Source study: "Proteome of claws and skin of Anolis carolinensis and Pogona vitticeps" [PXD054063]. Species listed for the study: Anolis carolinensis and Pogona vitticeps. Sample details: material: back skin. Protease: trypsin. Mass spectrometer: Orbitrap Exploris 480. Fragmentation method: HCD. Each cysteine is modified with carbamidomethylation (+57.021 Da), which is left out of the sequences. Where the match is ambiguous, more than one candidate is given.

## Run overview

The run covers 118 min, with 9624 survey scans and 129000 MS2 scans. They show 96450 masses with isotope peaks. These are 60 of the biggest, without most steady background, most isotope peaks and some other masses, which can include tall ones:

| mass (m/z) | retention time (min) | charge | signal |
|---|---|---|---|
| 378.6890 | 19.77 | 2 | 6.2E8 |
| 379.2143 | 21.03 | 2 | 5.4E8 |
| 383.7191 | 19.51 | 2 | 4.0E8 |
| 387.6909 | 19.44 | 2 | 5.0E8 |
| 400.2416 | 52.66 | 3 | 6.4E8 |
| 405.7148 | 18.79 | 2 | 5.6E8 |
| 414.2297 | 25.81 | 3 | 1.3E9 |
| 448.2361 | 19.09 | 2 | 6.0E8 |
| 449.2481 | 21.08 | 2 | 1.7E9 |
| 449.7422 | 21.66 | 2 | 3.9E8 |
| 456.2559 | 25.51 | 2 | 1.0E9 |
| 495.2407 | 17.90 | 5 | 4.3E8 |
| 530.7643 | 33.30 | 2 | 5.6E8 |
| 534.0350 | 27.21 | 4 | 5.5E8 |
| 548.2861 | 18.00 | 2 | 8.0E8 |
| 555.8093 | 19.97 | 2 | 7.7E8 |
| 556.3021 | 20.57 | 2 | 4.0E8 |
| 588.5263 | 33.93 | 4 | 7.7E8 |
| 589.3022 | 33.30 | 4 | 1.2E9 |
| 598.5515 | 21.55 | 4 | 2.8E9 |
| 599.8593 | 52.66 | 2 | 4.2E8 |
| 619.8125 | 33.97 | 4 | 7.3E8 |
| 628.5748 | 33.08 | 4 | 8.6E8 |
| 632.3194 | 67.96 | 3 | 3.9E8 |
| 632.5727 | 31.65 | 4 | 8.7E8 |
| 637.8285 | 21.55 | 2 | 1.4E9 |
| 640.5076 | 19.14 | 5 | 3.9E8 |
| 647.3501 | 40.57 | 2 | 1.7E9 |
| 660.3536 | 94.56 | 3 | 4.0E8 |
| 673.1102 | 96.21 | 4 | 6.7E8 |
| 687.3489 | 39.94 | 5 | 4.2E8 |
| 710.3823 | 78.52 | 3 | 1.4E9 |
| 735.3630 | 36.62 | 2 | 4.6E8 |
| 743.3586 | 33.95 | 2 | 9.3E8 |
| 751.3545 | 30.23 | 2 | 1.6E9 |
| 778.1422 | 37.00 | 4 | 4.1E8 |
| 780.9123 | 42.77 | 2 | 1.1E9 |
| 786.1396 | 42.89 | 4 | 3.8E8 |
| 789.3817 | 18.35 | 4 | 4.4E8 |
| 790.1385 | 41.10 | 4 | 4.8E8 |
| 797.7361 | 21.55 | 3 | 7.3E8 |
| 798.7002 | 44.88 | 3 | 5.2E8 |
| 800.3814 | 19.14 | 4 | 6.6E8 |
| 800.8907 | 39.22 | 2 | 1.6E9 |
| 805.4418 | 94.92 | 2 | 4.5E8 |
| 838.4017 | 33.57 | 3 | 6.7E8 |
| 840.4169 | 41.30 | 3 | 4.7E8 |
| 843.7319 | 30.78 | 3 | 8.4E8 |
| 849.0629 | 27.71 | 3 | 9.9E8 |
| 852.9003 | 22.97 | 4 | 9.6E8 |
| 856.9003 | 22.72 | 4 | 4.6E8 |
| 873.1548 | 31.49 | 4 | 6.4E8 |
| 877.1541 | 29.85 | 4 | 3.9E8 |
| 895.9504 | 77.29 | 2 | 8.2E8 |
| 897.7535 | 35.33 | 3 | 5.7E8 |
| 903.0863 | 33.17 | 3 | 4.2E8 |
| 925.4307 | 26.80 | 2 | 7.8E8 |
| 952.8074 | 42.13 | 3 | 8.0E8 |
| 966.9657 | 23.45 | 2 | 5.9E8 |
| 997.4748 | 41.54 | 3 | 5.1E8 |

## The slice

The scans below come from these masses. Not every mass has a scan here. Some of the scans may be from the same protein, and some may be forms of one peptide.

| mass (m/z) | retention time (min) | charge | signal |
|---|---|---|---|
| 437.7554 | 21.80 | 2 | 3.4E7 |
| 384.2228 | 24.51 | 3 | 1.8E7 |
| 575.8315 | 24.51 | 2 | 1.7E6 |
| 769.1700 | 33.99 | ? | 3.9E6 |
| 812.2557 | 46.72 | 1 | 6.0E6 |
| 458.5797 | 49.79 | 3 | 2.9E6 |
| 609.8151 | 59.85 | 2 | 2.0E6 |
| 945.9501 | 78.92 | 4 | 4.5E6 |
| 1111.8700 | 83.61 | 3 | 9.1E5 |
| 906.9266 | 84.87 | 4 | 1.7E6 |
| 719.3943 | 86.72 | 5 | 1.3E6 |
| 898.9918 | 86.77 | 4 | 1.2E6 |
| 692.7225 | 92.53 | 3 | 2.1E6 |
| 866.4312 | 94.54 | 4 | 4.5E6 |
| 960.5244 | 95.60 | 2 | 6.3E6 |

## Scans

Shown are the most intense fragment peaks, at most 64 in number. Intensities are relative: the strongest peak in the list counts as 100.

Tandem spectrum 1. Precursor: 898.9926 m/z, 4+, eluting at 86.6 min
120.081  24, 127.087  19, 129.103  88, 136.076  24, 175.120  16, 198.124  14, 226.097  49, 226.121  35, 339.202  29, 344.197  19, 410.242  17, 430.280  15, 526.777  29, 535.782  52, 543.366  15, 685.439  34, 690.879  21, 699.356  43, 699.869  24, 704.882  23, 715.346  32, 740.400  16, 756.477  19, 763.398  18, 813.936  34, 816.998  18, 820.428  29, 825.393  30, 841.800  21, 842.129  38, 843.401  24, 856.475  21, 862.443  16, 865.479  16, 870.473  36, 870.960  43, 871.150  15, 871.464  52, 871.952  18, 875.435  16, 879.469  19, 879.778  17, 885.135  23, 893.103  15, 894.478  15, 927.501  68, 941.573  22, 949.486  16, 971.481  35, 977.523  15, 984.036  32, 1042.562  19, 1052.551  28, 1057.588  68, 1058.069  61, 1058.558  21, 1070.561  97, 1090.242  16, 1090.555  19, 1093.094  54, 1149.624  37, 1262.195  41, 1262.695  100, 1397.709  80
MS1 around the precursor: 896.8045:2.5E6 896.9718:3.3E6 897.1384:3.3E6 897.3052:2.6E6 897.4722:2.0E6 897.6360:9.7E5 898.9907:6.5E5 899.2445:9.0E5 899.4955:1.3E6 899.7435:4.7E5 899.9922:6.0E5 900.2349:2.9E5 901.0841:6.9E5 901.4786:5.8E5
Hits:
  EAGSRVDQKVPQIAFIITGGKPEDDGQAAALALAR | 99%
From: Collagen alpha-3(VI) chain isoform X2 (COL6A3, A0A6J0UD58)
Assigned peaks: 1262.695 (y25^2 isotope) | 1070.561 (b10) | 1397.709 (y14) | 927.501 (y19^2) | 1093.094 (y22^2) | 535.782 (b10^2) | 871.464 (y18^2 isotope) | 870.960 (y18^2) | 699.356 (y14^2) | 1262.195 (y25^2) | 842.129 (y25^3 isotope) | 1149.624 (y23^2) | 870.473 (b16^2) | 971.481 (b9) | 226.121 (int. PQ) | 813.936 (b15^2) | 685.439 (y7) | 715.346 (b7) | 984.036 (y20^2) | 825.393 (b8-H2O) | 339.202 (int. PQI) | 820.428 (y17^2) | 526.777 (b10-H2O^2) | 1052.551 (b10-H2O) | 120.081 (imm. F) | 843.401 (b8) | 704.882 (b13^2) | 841.800 (y25^3) | 344.197 (int. TGGK) | 1042.562 (a10) | 756.477 (y8) | 763.398 (y15^2) | 410.242 (int. PQIA) | 740.400 (b14^2) | 175.120 (y1) | 862.443 (y18-NH3^2) | 894.478 (precursor-H2O^4) | 430.280 (y4) | 543.366 (y5) | 198.124 (int. PQ-CO)

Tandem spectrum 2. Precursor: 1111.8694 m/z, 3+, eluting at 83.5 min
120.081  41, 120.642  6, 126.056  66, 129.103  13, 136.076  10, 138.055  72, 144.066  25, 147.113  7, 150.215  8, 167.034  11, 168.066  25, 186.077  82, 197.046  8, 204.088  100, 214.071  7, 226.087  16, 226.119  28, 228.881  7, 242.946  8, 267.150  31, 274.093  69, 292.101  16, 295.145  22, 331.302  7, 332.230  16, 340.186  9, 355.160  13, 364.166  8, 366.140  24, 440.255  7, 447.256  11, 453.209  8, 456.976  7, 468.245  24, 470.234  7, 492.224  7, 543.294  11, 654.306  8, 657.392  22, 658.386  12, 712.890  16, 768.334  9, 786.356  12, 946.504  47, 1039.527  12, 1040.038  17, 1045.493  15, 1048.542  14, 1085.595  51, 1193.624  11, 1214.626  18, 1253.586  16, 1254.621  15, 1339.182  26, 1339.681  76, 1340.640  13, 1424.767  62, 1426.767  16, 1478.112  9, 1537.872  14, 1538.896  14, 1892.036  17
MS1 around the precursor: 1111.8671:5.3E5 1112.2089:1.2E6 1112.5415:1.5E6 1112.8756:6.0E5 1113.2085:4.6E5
Hits:
  FFASFGEPQELPIEPTETPIDGKK + O-linked sugar of composition HexNAc1Hex1NeuAc1 (+656.228 Da) (site open) | 90%
From: Collagen alpha-3(VI) chain isoform X2 (COL6A3, A0A6J0UD58)
Assigned peaks: 204.088 (oxonium HexNAc) | 186.077 (oxonium HexNAc-H2O) | 1339.681 (Y0^2 isotope) | 138.055 (oxonium HexNAc fragment) | 274.093 (oxonium NeuAc-H2O) | 1424.767 (y13) | 1085.595 (y10) | 946.504 (y17^2) | 120.081 (imm. F) | 267.150 (a2) | 226.119 (int. PQ) | 1339.182 (Y0^2) | 168.066 (oxonium HexNAc-2H2O) | 144.066 (oxonium HexNAc fragment) | 468.245 (int. PQEL) | 366.140 (oxonium HexHexNAc) | 295.145 (b2) | 657.392 (y6) | 1214.626 (y11) | 1040.038 (y19^2 isotope) | 1892.036 (y17) | 292.101 (oxonium NeuAc) | 332.230 (y3) | 1253.586 (b11) | 712.890 (y13^2) | 1537.872 (y14) | 129.103 (y1-H2O) | 355.160 (int. EPQ) | 1039.527 (y19^2) | 786.356 (b7) | 543.294 (y10^2) | 447.256 (y4) | 340.186 (int. ELP) | 768.334 (b7-H2O) | 453.209 (b4) | 147.113 (y1)

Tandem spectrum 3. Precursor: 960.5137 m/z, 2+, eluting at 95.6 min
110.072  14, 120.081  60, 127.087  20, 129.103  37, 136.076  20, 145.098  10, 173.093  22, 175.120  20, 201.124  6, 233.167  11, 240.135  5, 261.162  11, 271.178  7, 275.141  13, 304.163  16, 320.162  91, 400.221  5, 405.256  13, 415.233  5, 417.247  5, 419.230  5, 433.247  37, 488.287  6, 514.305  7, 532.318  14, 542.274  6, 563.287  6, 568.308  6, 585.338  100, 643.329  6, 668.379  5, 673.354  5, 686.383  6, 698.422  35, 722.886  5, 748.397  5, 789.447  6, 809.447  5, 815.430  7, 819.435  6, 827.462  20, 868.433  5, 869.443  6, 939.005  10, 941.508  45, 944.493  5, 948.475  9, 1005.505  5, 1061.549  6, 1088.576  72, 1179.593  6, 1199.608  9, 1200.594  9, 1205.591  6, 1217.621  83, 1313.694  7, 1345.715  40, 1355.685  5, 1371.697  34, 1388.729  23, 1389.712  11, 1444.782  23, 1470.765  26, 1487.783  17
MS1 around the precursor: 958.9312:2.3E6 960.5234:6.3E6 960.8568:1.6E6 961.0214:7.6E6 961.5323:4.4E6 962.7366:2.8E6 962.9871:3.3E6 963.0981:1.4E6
Hits:
  TAFIVK(carb)EFNELPAIER | 90%
From: Collagen alpha-3(VI) chain isoform X2 (COL6A3, A0A6J0UD58)
Assigned peaks: 585.338 (y5) | 320.162 (b3) | 1217.621 (y10) | 1088.576 (y9) | 120.081 (imm. F) | 941.508 (y8) | 433.247 (b4) | 698.422 (y6) | 1371.697 (y11-NH3) | 1470.765 (y12-NH3) | 1388.729 (y11) | 173.093 (b2) | 175.120 (y1) | 827.462 (y7) | 1487.783 (y12) | 304.163 (y2) | 532.318 (b5) | 233.167 (int. FI-CO) | 261.162 (int. FI) | 145.098 (a2) | 1199.608 (y10-H2O) | 1200.594 (y10-NH3) | 815.430 (b7-NH3) | 514.305 (b5-H2O) | 271.178 (int. VK(carb)) | 488.287 (y4) | 568.308 (y5-NH3) | 686.383 (b6-NH3) | 1205.591 (b10-NH3) | 417.247 (y3) | 400.221 (y3-NH3) | 415.233 (b4-H2O) | 809.447 (y7-H2O)

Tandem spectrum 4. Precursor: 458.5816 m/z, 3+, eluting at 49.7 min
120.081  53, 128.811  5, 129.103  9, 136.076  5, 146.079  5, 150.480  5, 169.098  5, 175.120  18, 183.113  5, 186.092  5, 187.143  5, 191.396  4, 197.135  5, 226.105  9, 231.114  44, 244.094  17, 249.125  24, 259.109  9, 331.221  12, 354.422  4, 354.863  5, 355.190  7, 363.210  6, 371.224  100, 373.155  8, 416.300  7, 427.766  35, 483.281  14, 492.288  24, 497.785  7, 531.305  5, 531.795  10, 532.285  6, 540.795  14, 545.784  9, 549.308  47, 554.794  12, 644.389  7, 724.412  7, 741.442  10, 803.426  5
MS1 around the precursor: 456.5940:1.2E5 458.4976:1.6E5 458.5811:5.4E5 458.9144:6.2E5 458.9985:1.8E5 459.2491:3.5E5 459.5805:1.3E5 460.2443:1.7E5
Hits:
  EFNELPAIERR | 99%
From: Collagen alpha-3(VI) chain isoform X2 (COL6A3, A0A6J0UD58)
Assigned peaks: 371.224 (y6^2) | 120.081 (imm. F) | 549.308 (y9^2) | 427.766 (y7^2) | 492.288 (y8^2) | 249.125 (a2) | 175.120 (y1) | 244.094 (int. NE) | 483.281 (y8-H2O^2) | 540.795 (y9-NH3^2) | 331.221 (y2) | 741.442 (y6) | 259.109 (b2-H2O) | 373.155 (b3-H2O) | 724.412 (y6-NH3) | 644.389 (y5) | 169.098 (int. PA)

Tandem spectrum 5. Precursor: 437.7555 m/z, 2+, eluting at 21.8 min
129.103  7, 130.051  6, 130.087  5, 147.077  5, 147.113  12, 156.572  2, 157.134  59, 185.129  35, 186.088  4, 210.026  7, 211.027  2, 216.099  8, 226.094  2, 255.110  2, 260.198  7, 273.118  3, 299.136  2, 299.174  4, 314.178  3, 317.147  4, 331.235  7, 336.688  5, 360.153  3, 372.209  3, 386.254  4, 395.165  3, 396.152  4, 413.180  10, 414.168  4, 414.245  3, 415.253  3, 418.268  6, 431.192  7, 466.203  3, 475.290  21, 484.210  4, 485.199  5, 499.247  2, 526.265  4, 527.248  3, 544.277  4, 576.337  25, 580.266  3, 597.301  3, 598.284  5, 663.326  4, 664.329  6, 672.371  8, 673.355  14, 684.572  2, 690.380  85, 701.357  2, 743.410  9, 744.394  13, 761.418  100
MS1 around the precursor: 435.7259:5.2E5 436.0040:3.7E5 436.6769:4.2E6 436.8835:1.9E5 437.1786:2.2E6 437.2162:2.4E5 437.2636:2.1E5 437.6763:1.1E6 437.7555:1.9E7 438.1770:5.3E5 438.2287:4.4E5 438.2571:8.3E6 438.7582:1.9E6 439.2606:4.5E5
Hits:
  IANTGSAIK | 99%
From: Collagen alpha-3(VI) chain isoform X2 (COL6A3, A0A6J0UD58)
Assigned peaks: 761.418 (y8) | 690.380 (y7) | 157.134 (a2) | 185.129 (b2) | 576.337 (y6) | 475.290 (y5) | 673.355 (y7-NH3) | 744.394 (y8-NH3) | 147.113 (y1) | 743.410 (y8-H2O) | 216.099 (int. NT) | 672.371 (y7-H2O) | 129.103 (y1-H2O) | 331.235 (y3) | 260.198 (y2) | 418.268 (y4) | 130.087 (y1-NH3) | 598.284 (b7-NH3) | 336.688 (y7-H2O^2) | 299.174 (b3) | 186.088 (int. AN) | 526.265 (b6-H2O) | 317.147 (int. TGSA) | 544.277 (b6) | 527.248 (b6-NH3) | 372.209 (y8-H2O^2) | 597.301 (b7-H2O) | 273.118 (int. NTG) | 360.153 (int. NTGS) | 255.110 (int. NTG-H2O)

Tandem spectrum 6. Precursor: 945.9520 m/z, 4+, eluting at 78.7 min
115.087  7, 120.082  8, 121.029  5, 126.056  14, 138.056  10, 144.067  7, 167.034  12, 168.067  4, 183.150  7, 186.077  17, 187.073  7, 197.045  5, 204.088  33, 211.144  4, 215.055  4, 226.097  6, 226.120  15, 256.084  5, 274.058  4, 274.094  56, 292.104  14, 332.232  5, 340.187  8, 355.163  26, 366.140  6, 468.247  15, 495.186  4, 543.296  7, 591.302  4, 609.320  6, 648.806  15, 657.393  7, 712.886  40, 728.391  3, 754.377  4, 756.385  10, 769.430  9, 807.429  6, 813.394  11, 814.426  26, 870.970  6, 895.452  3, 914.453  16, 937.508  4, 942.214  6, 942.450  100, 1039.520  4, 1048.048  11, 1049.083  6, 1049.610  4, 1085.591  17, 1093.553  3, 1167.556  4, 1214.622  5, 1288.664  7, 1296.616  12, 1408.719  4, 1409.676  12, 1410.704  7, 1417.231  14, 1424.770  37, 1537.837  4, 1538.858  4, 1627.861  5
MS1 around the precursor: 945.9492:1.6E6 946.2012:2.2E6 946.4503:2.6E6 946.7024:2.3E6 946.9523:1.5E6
Hits:
  RFFASFGEPQELPIEPTETPIDGKK and O-linked sugar of composition HexNAc1Hex1NeuAc2 (+947.323 Da), position not fixed by the fragments | 90%
From: Collagen alpha-3(VI) chain isoform X2 (COL6A3, A0A6J0UD58)
Assigned peaks: 942.450 (b8) | 274.094 (oxonium NeuAc-H2O) | 712.886 (y13^2) | 1424.770 (y13) | 204.088 (oxonium HexNAc) | 355.163 (int. EPQ) | 186.077 (oxonium HexNAc-H2O) | 1085.591 (y10) | 914.453 (b16-H2O^2) | 468.247 (int. PQEL) | 226.120 (int. PQ) | 648.806 (b11^2) | 292.104 (oxonium NeuAc) | 1417.231 (Y0^2) | 1409.676 (b12) | 1296.616 (b11) | 813.394 (b7) | 756.385 (b6) | 138.056 (oxonium HexNAc fragment) | 769.430 (y14^2) | 340.187 (int. ELP) | 120.082 (imm. F) | 657.393 (y6) | 543.296 (y10^2) | 187.073 (int. GE) | 183.150 (int. LP-CO) | 144.067 (oxonium HexNAc fragment) | 366.140 (oxonium HexHexNAc) | 609.320 (b5) | 332.232 (y3) | 1214.622 (y11) | 1039.520 (b9) | 1167.556 (b10) | 211.144 (int. LP) | 591.302 (b5-H2O) | 1537.837 (y14) | 937.508 (y17-H2O^2) | 168.067 (oxonium HexNAc-2H2O) | 728.391 (a6)

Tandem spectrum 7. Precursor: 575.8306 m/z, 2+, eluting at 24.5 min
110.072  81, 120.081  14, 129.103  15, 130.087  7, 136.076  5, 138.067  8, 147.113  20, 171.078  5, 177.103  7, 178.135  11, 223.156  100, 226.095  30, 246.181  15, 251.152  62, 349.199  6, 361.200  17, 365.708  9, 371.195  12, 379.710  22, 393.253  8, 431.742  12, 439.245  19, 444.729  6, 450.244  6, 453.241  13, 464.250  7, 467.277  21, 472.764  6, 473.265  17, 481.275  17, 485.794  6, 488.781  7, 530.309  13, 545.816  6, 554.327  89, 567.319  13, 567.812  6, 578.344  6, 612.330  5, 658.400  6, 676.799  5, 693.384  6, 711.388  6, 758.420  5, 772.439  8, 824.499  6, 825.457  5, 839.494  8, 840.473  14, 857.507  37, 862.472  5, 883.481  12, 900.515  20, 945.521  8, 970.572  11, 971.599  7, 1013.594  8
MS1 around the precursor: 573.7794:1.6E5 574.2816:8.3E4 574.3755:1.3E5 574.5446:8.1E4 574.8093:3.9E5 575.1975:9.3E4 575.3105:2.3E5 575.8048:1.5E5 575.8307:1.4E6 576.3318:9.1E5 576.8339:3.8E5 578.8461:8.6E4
Hits:
  HIQAK(carb)HFVK | 85%
From: Collagen alpha-3(VI) chain isoform X2 (COL6A3, A0A6J0UD58)
Assigned peaks: 223.156 (a2) | 110.072 (imm. H) | 251.152 (b2) | 379.710 (b6^2) | 147.113 (y1) | 900.515 (y7) | 361.200 (b3-H2O) | 129.103 (y1-H2O) | 246.181 (y2) | 120.081 (imm. F) | 530.309 (y4) | 453.241 (b7^2) | 567.319 (precursor-NH3^2) | 883.481 (y7-NH3) | 371.195 (b6-NH3^2) | 772.439 (y6) | 1013.594 (y8) | 393.253 (y3) | 130.087 (y1-NH3) | 450.244 (b4) | 444.729 (b7-NH3^2) | 758.420 (b6)

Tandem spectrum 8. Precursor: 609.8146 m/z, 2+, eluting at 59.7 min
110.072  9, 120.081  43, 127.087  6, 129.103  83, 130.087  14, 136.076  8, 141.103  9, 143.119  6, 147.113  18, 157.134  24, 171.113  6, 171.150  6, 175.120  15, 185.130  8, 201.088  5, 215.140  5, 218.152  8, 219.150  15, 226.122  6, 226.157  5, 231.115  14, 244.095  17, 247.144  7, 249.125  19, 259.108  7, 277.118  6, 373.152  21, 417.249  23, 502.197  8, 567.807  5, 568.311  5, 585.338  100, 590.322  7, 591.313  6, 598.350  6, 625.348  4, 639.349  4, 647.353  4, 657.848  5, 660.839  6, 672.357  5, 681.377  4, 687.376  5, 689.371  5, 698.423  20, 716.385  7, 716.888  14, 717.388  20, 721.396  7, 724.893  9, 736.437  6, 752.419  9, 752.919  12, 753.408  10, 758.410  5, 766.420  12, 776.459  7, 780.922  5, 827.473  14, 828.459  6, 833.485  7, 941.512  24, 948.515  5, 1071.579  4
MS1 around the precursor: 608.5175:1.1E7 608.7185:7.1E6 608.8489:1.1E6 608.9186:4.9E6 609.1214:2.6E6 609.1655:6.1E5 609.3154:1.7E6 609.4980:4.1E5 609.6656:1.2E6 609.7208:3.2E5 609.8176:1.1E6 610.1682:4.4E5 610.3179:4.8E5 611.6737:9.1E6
Hits:
  EFNELPAIER as its M+1 isotope | 99%
From: Collagen alpha-3(VI) chain isoform X2 (COL6A3, A0A6J0UD58)
Assigned peaks: 585.338 (y5) | 120.081 (imm. F) | 941.512 (y8) | 417.249 (y3) | 373.152 (b3-H2O) | 698.423 (y6) | 249.125 (a2) | 175.120 (y1) | 827.473 (y7) | 502.197 (b4-H2O) | 259.108 (b2-H2O) | 277.118 (b2) | 568.311 (y5-NH3)

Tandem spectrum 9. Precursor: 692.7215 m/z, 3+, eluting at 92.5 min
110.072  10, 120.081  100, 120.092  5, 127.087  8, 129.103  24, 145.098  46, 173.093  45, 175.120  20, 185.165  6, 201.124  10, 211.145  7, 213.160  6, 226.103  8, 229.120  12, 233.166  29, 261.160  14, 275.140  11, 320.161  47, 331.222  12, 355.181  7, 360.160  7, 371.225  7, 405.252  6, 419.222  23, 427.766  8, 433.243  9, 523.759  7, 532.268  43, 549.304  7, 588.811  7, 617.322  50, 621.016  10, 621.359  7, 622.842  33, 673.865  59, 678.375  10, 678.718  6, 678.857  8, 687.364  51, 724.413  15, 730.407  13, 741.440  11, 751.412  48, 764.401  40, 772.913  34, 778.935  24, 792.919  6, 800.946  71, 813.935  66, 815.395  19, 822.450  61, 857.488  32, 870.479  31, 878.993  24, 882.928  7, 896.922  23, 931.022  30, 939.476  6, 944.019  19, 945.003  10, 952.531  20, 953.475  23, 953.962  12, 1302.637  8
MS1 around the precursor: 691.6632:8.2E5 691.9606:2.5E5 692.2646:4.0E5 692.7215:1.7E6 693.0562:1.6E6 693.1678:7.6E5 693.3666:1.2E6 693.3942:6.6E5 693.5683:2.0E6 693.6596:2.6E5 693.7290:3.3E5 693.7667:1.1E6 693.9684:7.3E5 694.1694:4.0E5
Relative to scan 3, this peptide measures about 156.13 Da heavier. The peaks in common include scan 3's b2, b3, b4 and y1.
Hits:
  TAFIVK(carb)EFNELPAIERR | 85%
From: Collagen alpha-3(VI) chain isoform X2 (COL6A3, A0A6J0UD58)
Assigned peaks: 120.081 (imm. F) | 813.935 (y13-NH3^2) | 822.450 (y13^2) | 687.364 (y11^2) | 320.161 (b3) | 145.098 (a2) | 173.093 (b2) | 764.401 (y12-NH3^2) | 772.913 (y12^2) | 622.842 (y10^2) | 870.479 (y14-NH3^2) | 233.166 (int. FI-CO) | 878.993 (y14^2) | 175.120 (y1) | 952.531 (y15^2) | 944.019 (y15-NH3^2) | 724.413 (y6-NH3) | 261.160 (int. FI) | 331.222 (y2) | 741.440 (y6) | 433.243 (b4) | 678.857 (y11-NH3^2) | 427.766 (y7^2) | 549.304 (y9^2) | 371.225 (y6^2) | 211.145 (int. LP) | 405.252 (a4) | 185.165 (int. IV-CO) | 213.160 (int. IV)

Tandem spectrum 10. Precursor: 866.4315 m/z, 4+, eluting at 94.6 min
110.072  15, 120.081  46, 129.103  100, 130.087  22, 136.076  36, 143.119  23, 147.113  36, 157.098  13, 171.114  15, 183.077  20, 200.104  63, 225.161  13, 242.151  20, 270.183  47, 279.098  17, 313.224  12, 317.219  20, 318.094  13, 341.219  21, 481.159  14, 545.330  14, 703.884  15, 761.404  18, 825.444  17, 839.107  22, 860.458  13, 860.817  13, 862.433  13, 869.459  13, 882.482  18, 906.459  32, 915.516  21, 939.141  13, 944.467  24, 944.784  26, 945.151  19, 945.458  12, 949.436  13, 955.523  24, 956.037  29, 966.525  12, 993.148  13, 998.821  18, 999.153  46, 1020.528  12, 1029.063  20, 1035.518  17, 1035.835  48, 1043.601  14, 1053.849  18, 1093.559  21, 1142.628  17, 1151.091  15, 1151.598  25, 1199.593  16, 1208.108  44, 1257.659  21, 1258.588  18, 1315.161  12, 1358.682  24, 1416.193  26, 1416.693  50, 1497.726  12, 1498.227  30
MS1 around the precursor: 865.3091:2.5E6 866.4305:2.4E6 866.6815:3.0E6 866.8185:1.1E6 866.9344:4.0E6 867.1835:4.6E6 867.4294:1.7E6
Hits:
  VGIAQYN(deam)SDVNDEFFLKDFTDKEQILDAVK | 90%
From: Collagen alpha-3(VI) chain isoform X2 (COL6A3, A0A6J0UD58)
Assigned peaks: 129.103 (a2) | 200.104 (int. AQ) | 1416.693 (y24^2 isotope) | 270.183 (b3) | 120.081 (imm. F) | 999.153 (y25^3 isotope) | 1208.108 (y20^2) | 136.076 (imm. Y) | 147.113 (y1) | 1498.227 (y25^2 isotope) | 1416.193 (y24^2) | 1151.598 (y19^2 isotope) | 1358.682 (y23^2) | 955.523 (y16^2) | 944.467 (y24^3) | 143.119 (int. GI-CO) | 130.087 (y1-NH3) | 1257.659 (y21^2) | 341.219 (b4) | 915.516 (y8) | 242.151 (int. QI) | 1029.063 (y17^2) | 317.219 (y3) | 761.404 (y13^2) | 998.821 (y25^3) | 825.444 (y14^2) | 279.098 (int. YN(deam)) | 1199.593 (y20-NH3^2) | 1151.091 (y19^2) | 703.884 (y12^2) | 171.114 (int. GI) | 1043.601 (y9) | 545.330 (y5) | 481.159 (int. YN(deam)SD) | 157.098 (b2) | 318.094 (int. N(deam)SD) | 949.436 (b9) | 313.224 (a4) | 1315.161 (y22^2) | 1497.726 (y25^2) | 1020.528 (y17-NH3^2)

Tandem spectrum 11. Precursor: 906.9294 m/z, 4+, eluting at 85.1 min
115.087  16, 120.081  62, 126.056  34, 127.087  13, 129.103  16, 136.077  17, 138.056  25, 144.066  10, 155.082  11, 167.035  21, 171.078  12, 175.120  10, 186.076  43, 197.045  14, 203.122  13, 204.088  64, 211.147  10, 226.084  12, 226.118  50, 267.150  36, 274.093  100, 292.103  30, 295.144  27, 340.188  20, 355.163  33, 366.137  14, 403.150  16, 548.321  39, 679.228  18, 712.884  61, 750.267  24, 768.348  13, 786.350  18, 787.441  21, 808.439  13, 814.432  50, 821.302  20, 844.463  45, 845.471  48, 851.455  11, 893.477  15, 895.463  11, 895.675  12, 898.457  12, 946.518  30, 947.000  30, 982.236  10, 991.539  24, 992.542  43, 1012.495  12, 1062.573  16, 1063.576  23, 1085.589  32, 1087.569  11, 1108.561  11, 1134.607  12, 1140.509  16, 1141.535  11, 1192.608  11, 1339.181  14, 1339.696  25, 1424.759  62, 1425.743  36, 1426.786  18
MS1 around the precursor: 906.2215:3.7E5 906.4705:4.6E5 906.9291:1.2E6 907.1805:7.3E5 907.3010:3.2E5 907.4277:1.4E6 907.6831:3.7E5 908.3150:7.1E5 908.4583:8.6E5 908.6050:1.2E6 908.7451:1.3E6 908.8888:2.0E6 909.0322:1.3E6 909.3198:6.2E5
Hits: unassigned

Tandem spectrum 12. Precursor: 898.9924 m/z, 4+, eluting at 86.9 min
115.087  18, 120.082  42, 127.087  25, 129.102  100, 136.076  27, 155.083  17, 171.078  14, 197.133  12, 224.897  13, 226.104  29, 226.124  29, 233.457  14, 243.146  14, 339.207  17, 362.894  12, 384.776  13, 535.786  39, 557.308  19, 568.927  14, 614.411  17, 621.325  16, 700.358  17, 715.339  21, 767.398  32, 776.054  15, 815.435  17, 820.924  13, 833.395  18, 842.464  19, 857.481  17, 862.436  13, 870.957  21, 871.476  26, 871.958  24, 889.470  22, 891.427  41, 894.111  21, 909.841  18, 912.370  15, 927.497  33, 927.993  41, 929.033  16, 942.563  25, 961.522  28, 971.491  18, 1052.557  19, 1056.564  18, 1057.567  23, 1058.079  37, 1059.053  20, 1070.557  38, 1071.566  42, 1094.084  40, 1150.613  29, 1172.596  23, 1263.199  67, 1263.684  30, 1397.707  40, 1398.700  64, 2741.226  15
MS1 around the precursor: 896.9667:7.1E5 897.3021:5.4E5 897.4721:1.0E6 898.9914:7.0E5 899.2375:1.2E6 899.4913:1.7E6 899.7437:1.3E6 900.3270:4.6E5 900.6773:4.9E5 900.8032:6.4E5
The same precursor as scan 1 and at about the same time. The peaks in common include that scan's b7, b9, b10, b10^2, y14, y18^2 and y19^2.
Hits:
  EAGSRVDQKVPQIAFIITGGKPEDDGQAAALALAR | 90%
From: Collagen alpha-3(VI) chain isoform X2 (COL6A3, A0A6J0UD58)
Assigned peaks: 1398.700 (y14 isotope) | 1071.566 (b10 isotope) | 120.082 (imm. F) | 927.993 (y19^2 isotope) | 1397.707 (y14) | 535.786 (b10^2) | 1070.557 (b10) | 927.497 (y19^2) | 1057.567 (y21^2) | 715.339 (b7) | 870.957 (y18^2) | 1052.557 (b10-H2O) | 557.308 (int. PQIAF) | 1056.564 (y11) | 971.491 (b9) | 614.411 (y6) | 243.146 (int. GGK) | 862.436 (y18-NH3^2)

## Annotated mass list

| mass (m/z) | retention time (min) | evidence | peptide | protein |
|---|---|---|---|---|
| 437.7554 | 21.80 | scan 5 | IANTGSAIK | COL6A3 |
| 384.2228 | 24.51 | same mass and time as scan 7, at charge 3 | HIQAK(carb)HFVK | COL6A3 |
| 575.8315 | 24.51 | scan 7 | HIQAK(carb)HFVK | COL6A3 |
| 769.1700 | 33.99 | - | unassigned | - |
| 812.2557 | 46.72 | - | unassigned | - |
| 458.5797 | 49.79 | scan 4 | EFNELPAIERR | COL6A3 |
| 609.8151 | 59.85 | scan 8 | EFNELPAIER as its M+1 isotope | COL6A3 |
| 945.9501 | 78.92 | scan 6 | RFFASFGEPQELPIEPTETPIDGKK plus O-linked sugar of composition HexNAc1Hex1NeuAc2 (+947.323 Da), site not determined | COL6A3 |
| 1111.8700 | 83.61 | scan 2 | FFASFGEPQELPIEPTETPIDGKK, carrying O-linked sugar of composition HexNAc1Hex1NeuAc1 (+656.228 Da) at an undetermined site | COL6A3 |
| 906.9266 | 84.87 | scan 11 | unassigned | - |
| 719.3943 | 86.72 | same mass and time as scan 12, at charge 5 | EAGSRVDQKVPQIAFIITGGKPEDDGQAAALALAR | COL6A3 |
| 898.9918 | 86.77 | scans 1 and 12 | EAGSRVDQKVPQIAFIITGGKPEDDGQAAALALAR | COL6A3 |
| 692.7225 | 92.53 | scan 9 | TAFIVK(carb)EFNELPAIERR | COL6A3 |
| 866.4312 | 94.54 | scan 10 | VGIAQYN(deam)SDVNDEFFLKDFTDKEQILDAVK | COL6A3 |
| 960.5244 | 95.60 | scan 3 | TAFIVK(carb)EFNELPAIER | COL6A3 |

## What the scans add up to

- Scans 1, 2, 3, 4, 5, 6, 7, 8, 9, 10 and 12: 10 peptides of Collagen alpha-3(VI) chain isoform X2 (COL6A3, A0A6J0UD58). These scans cover residues 1596-1636, 1678-1707 and 1716-1768 of its 3058 residues.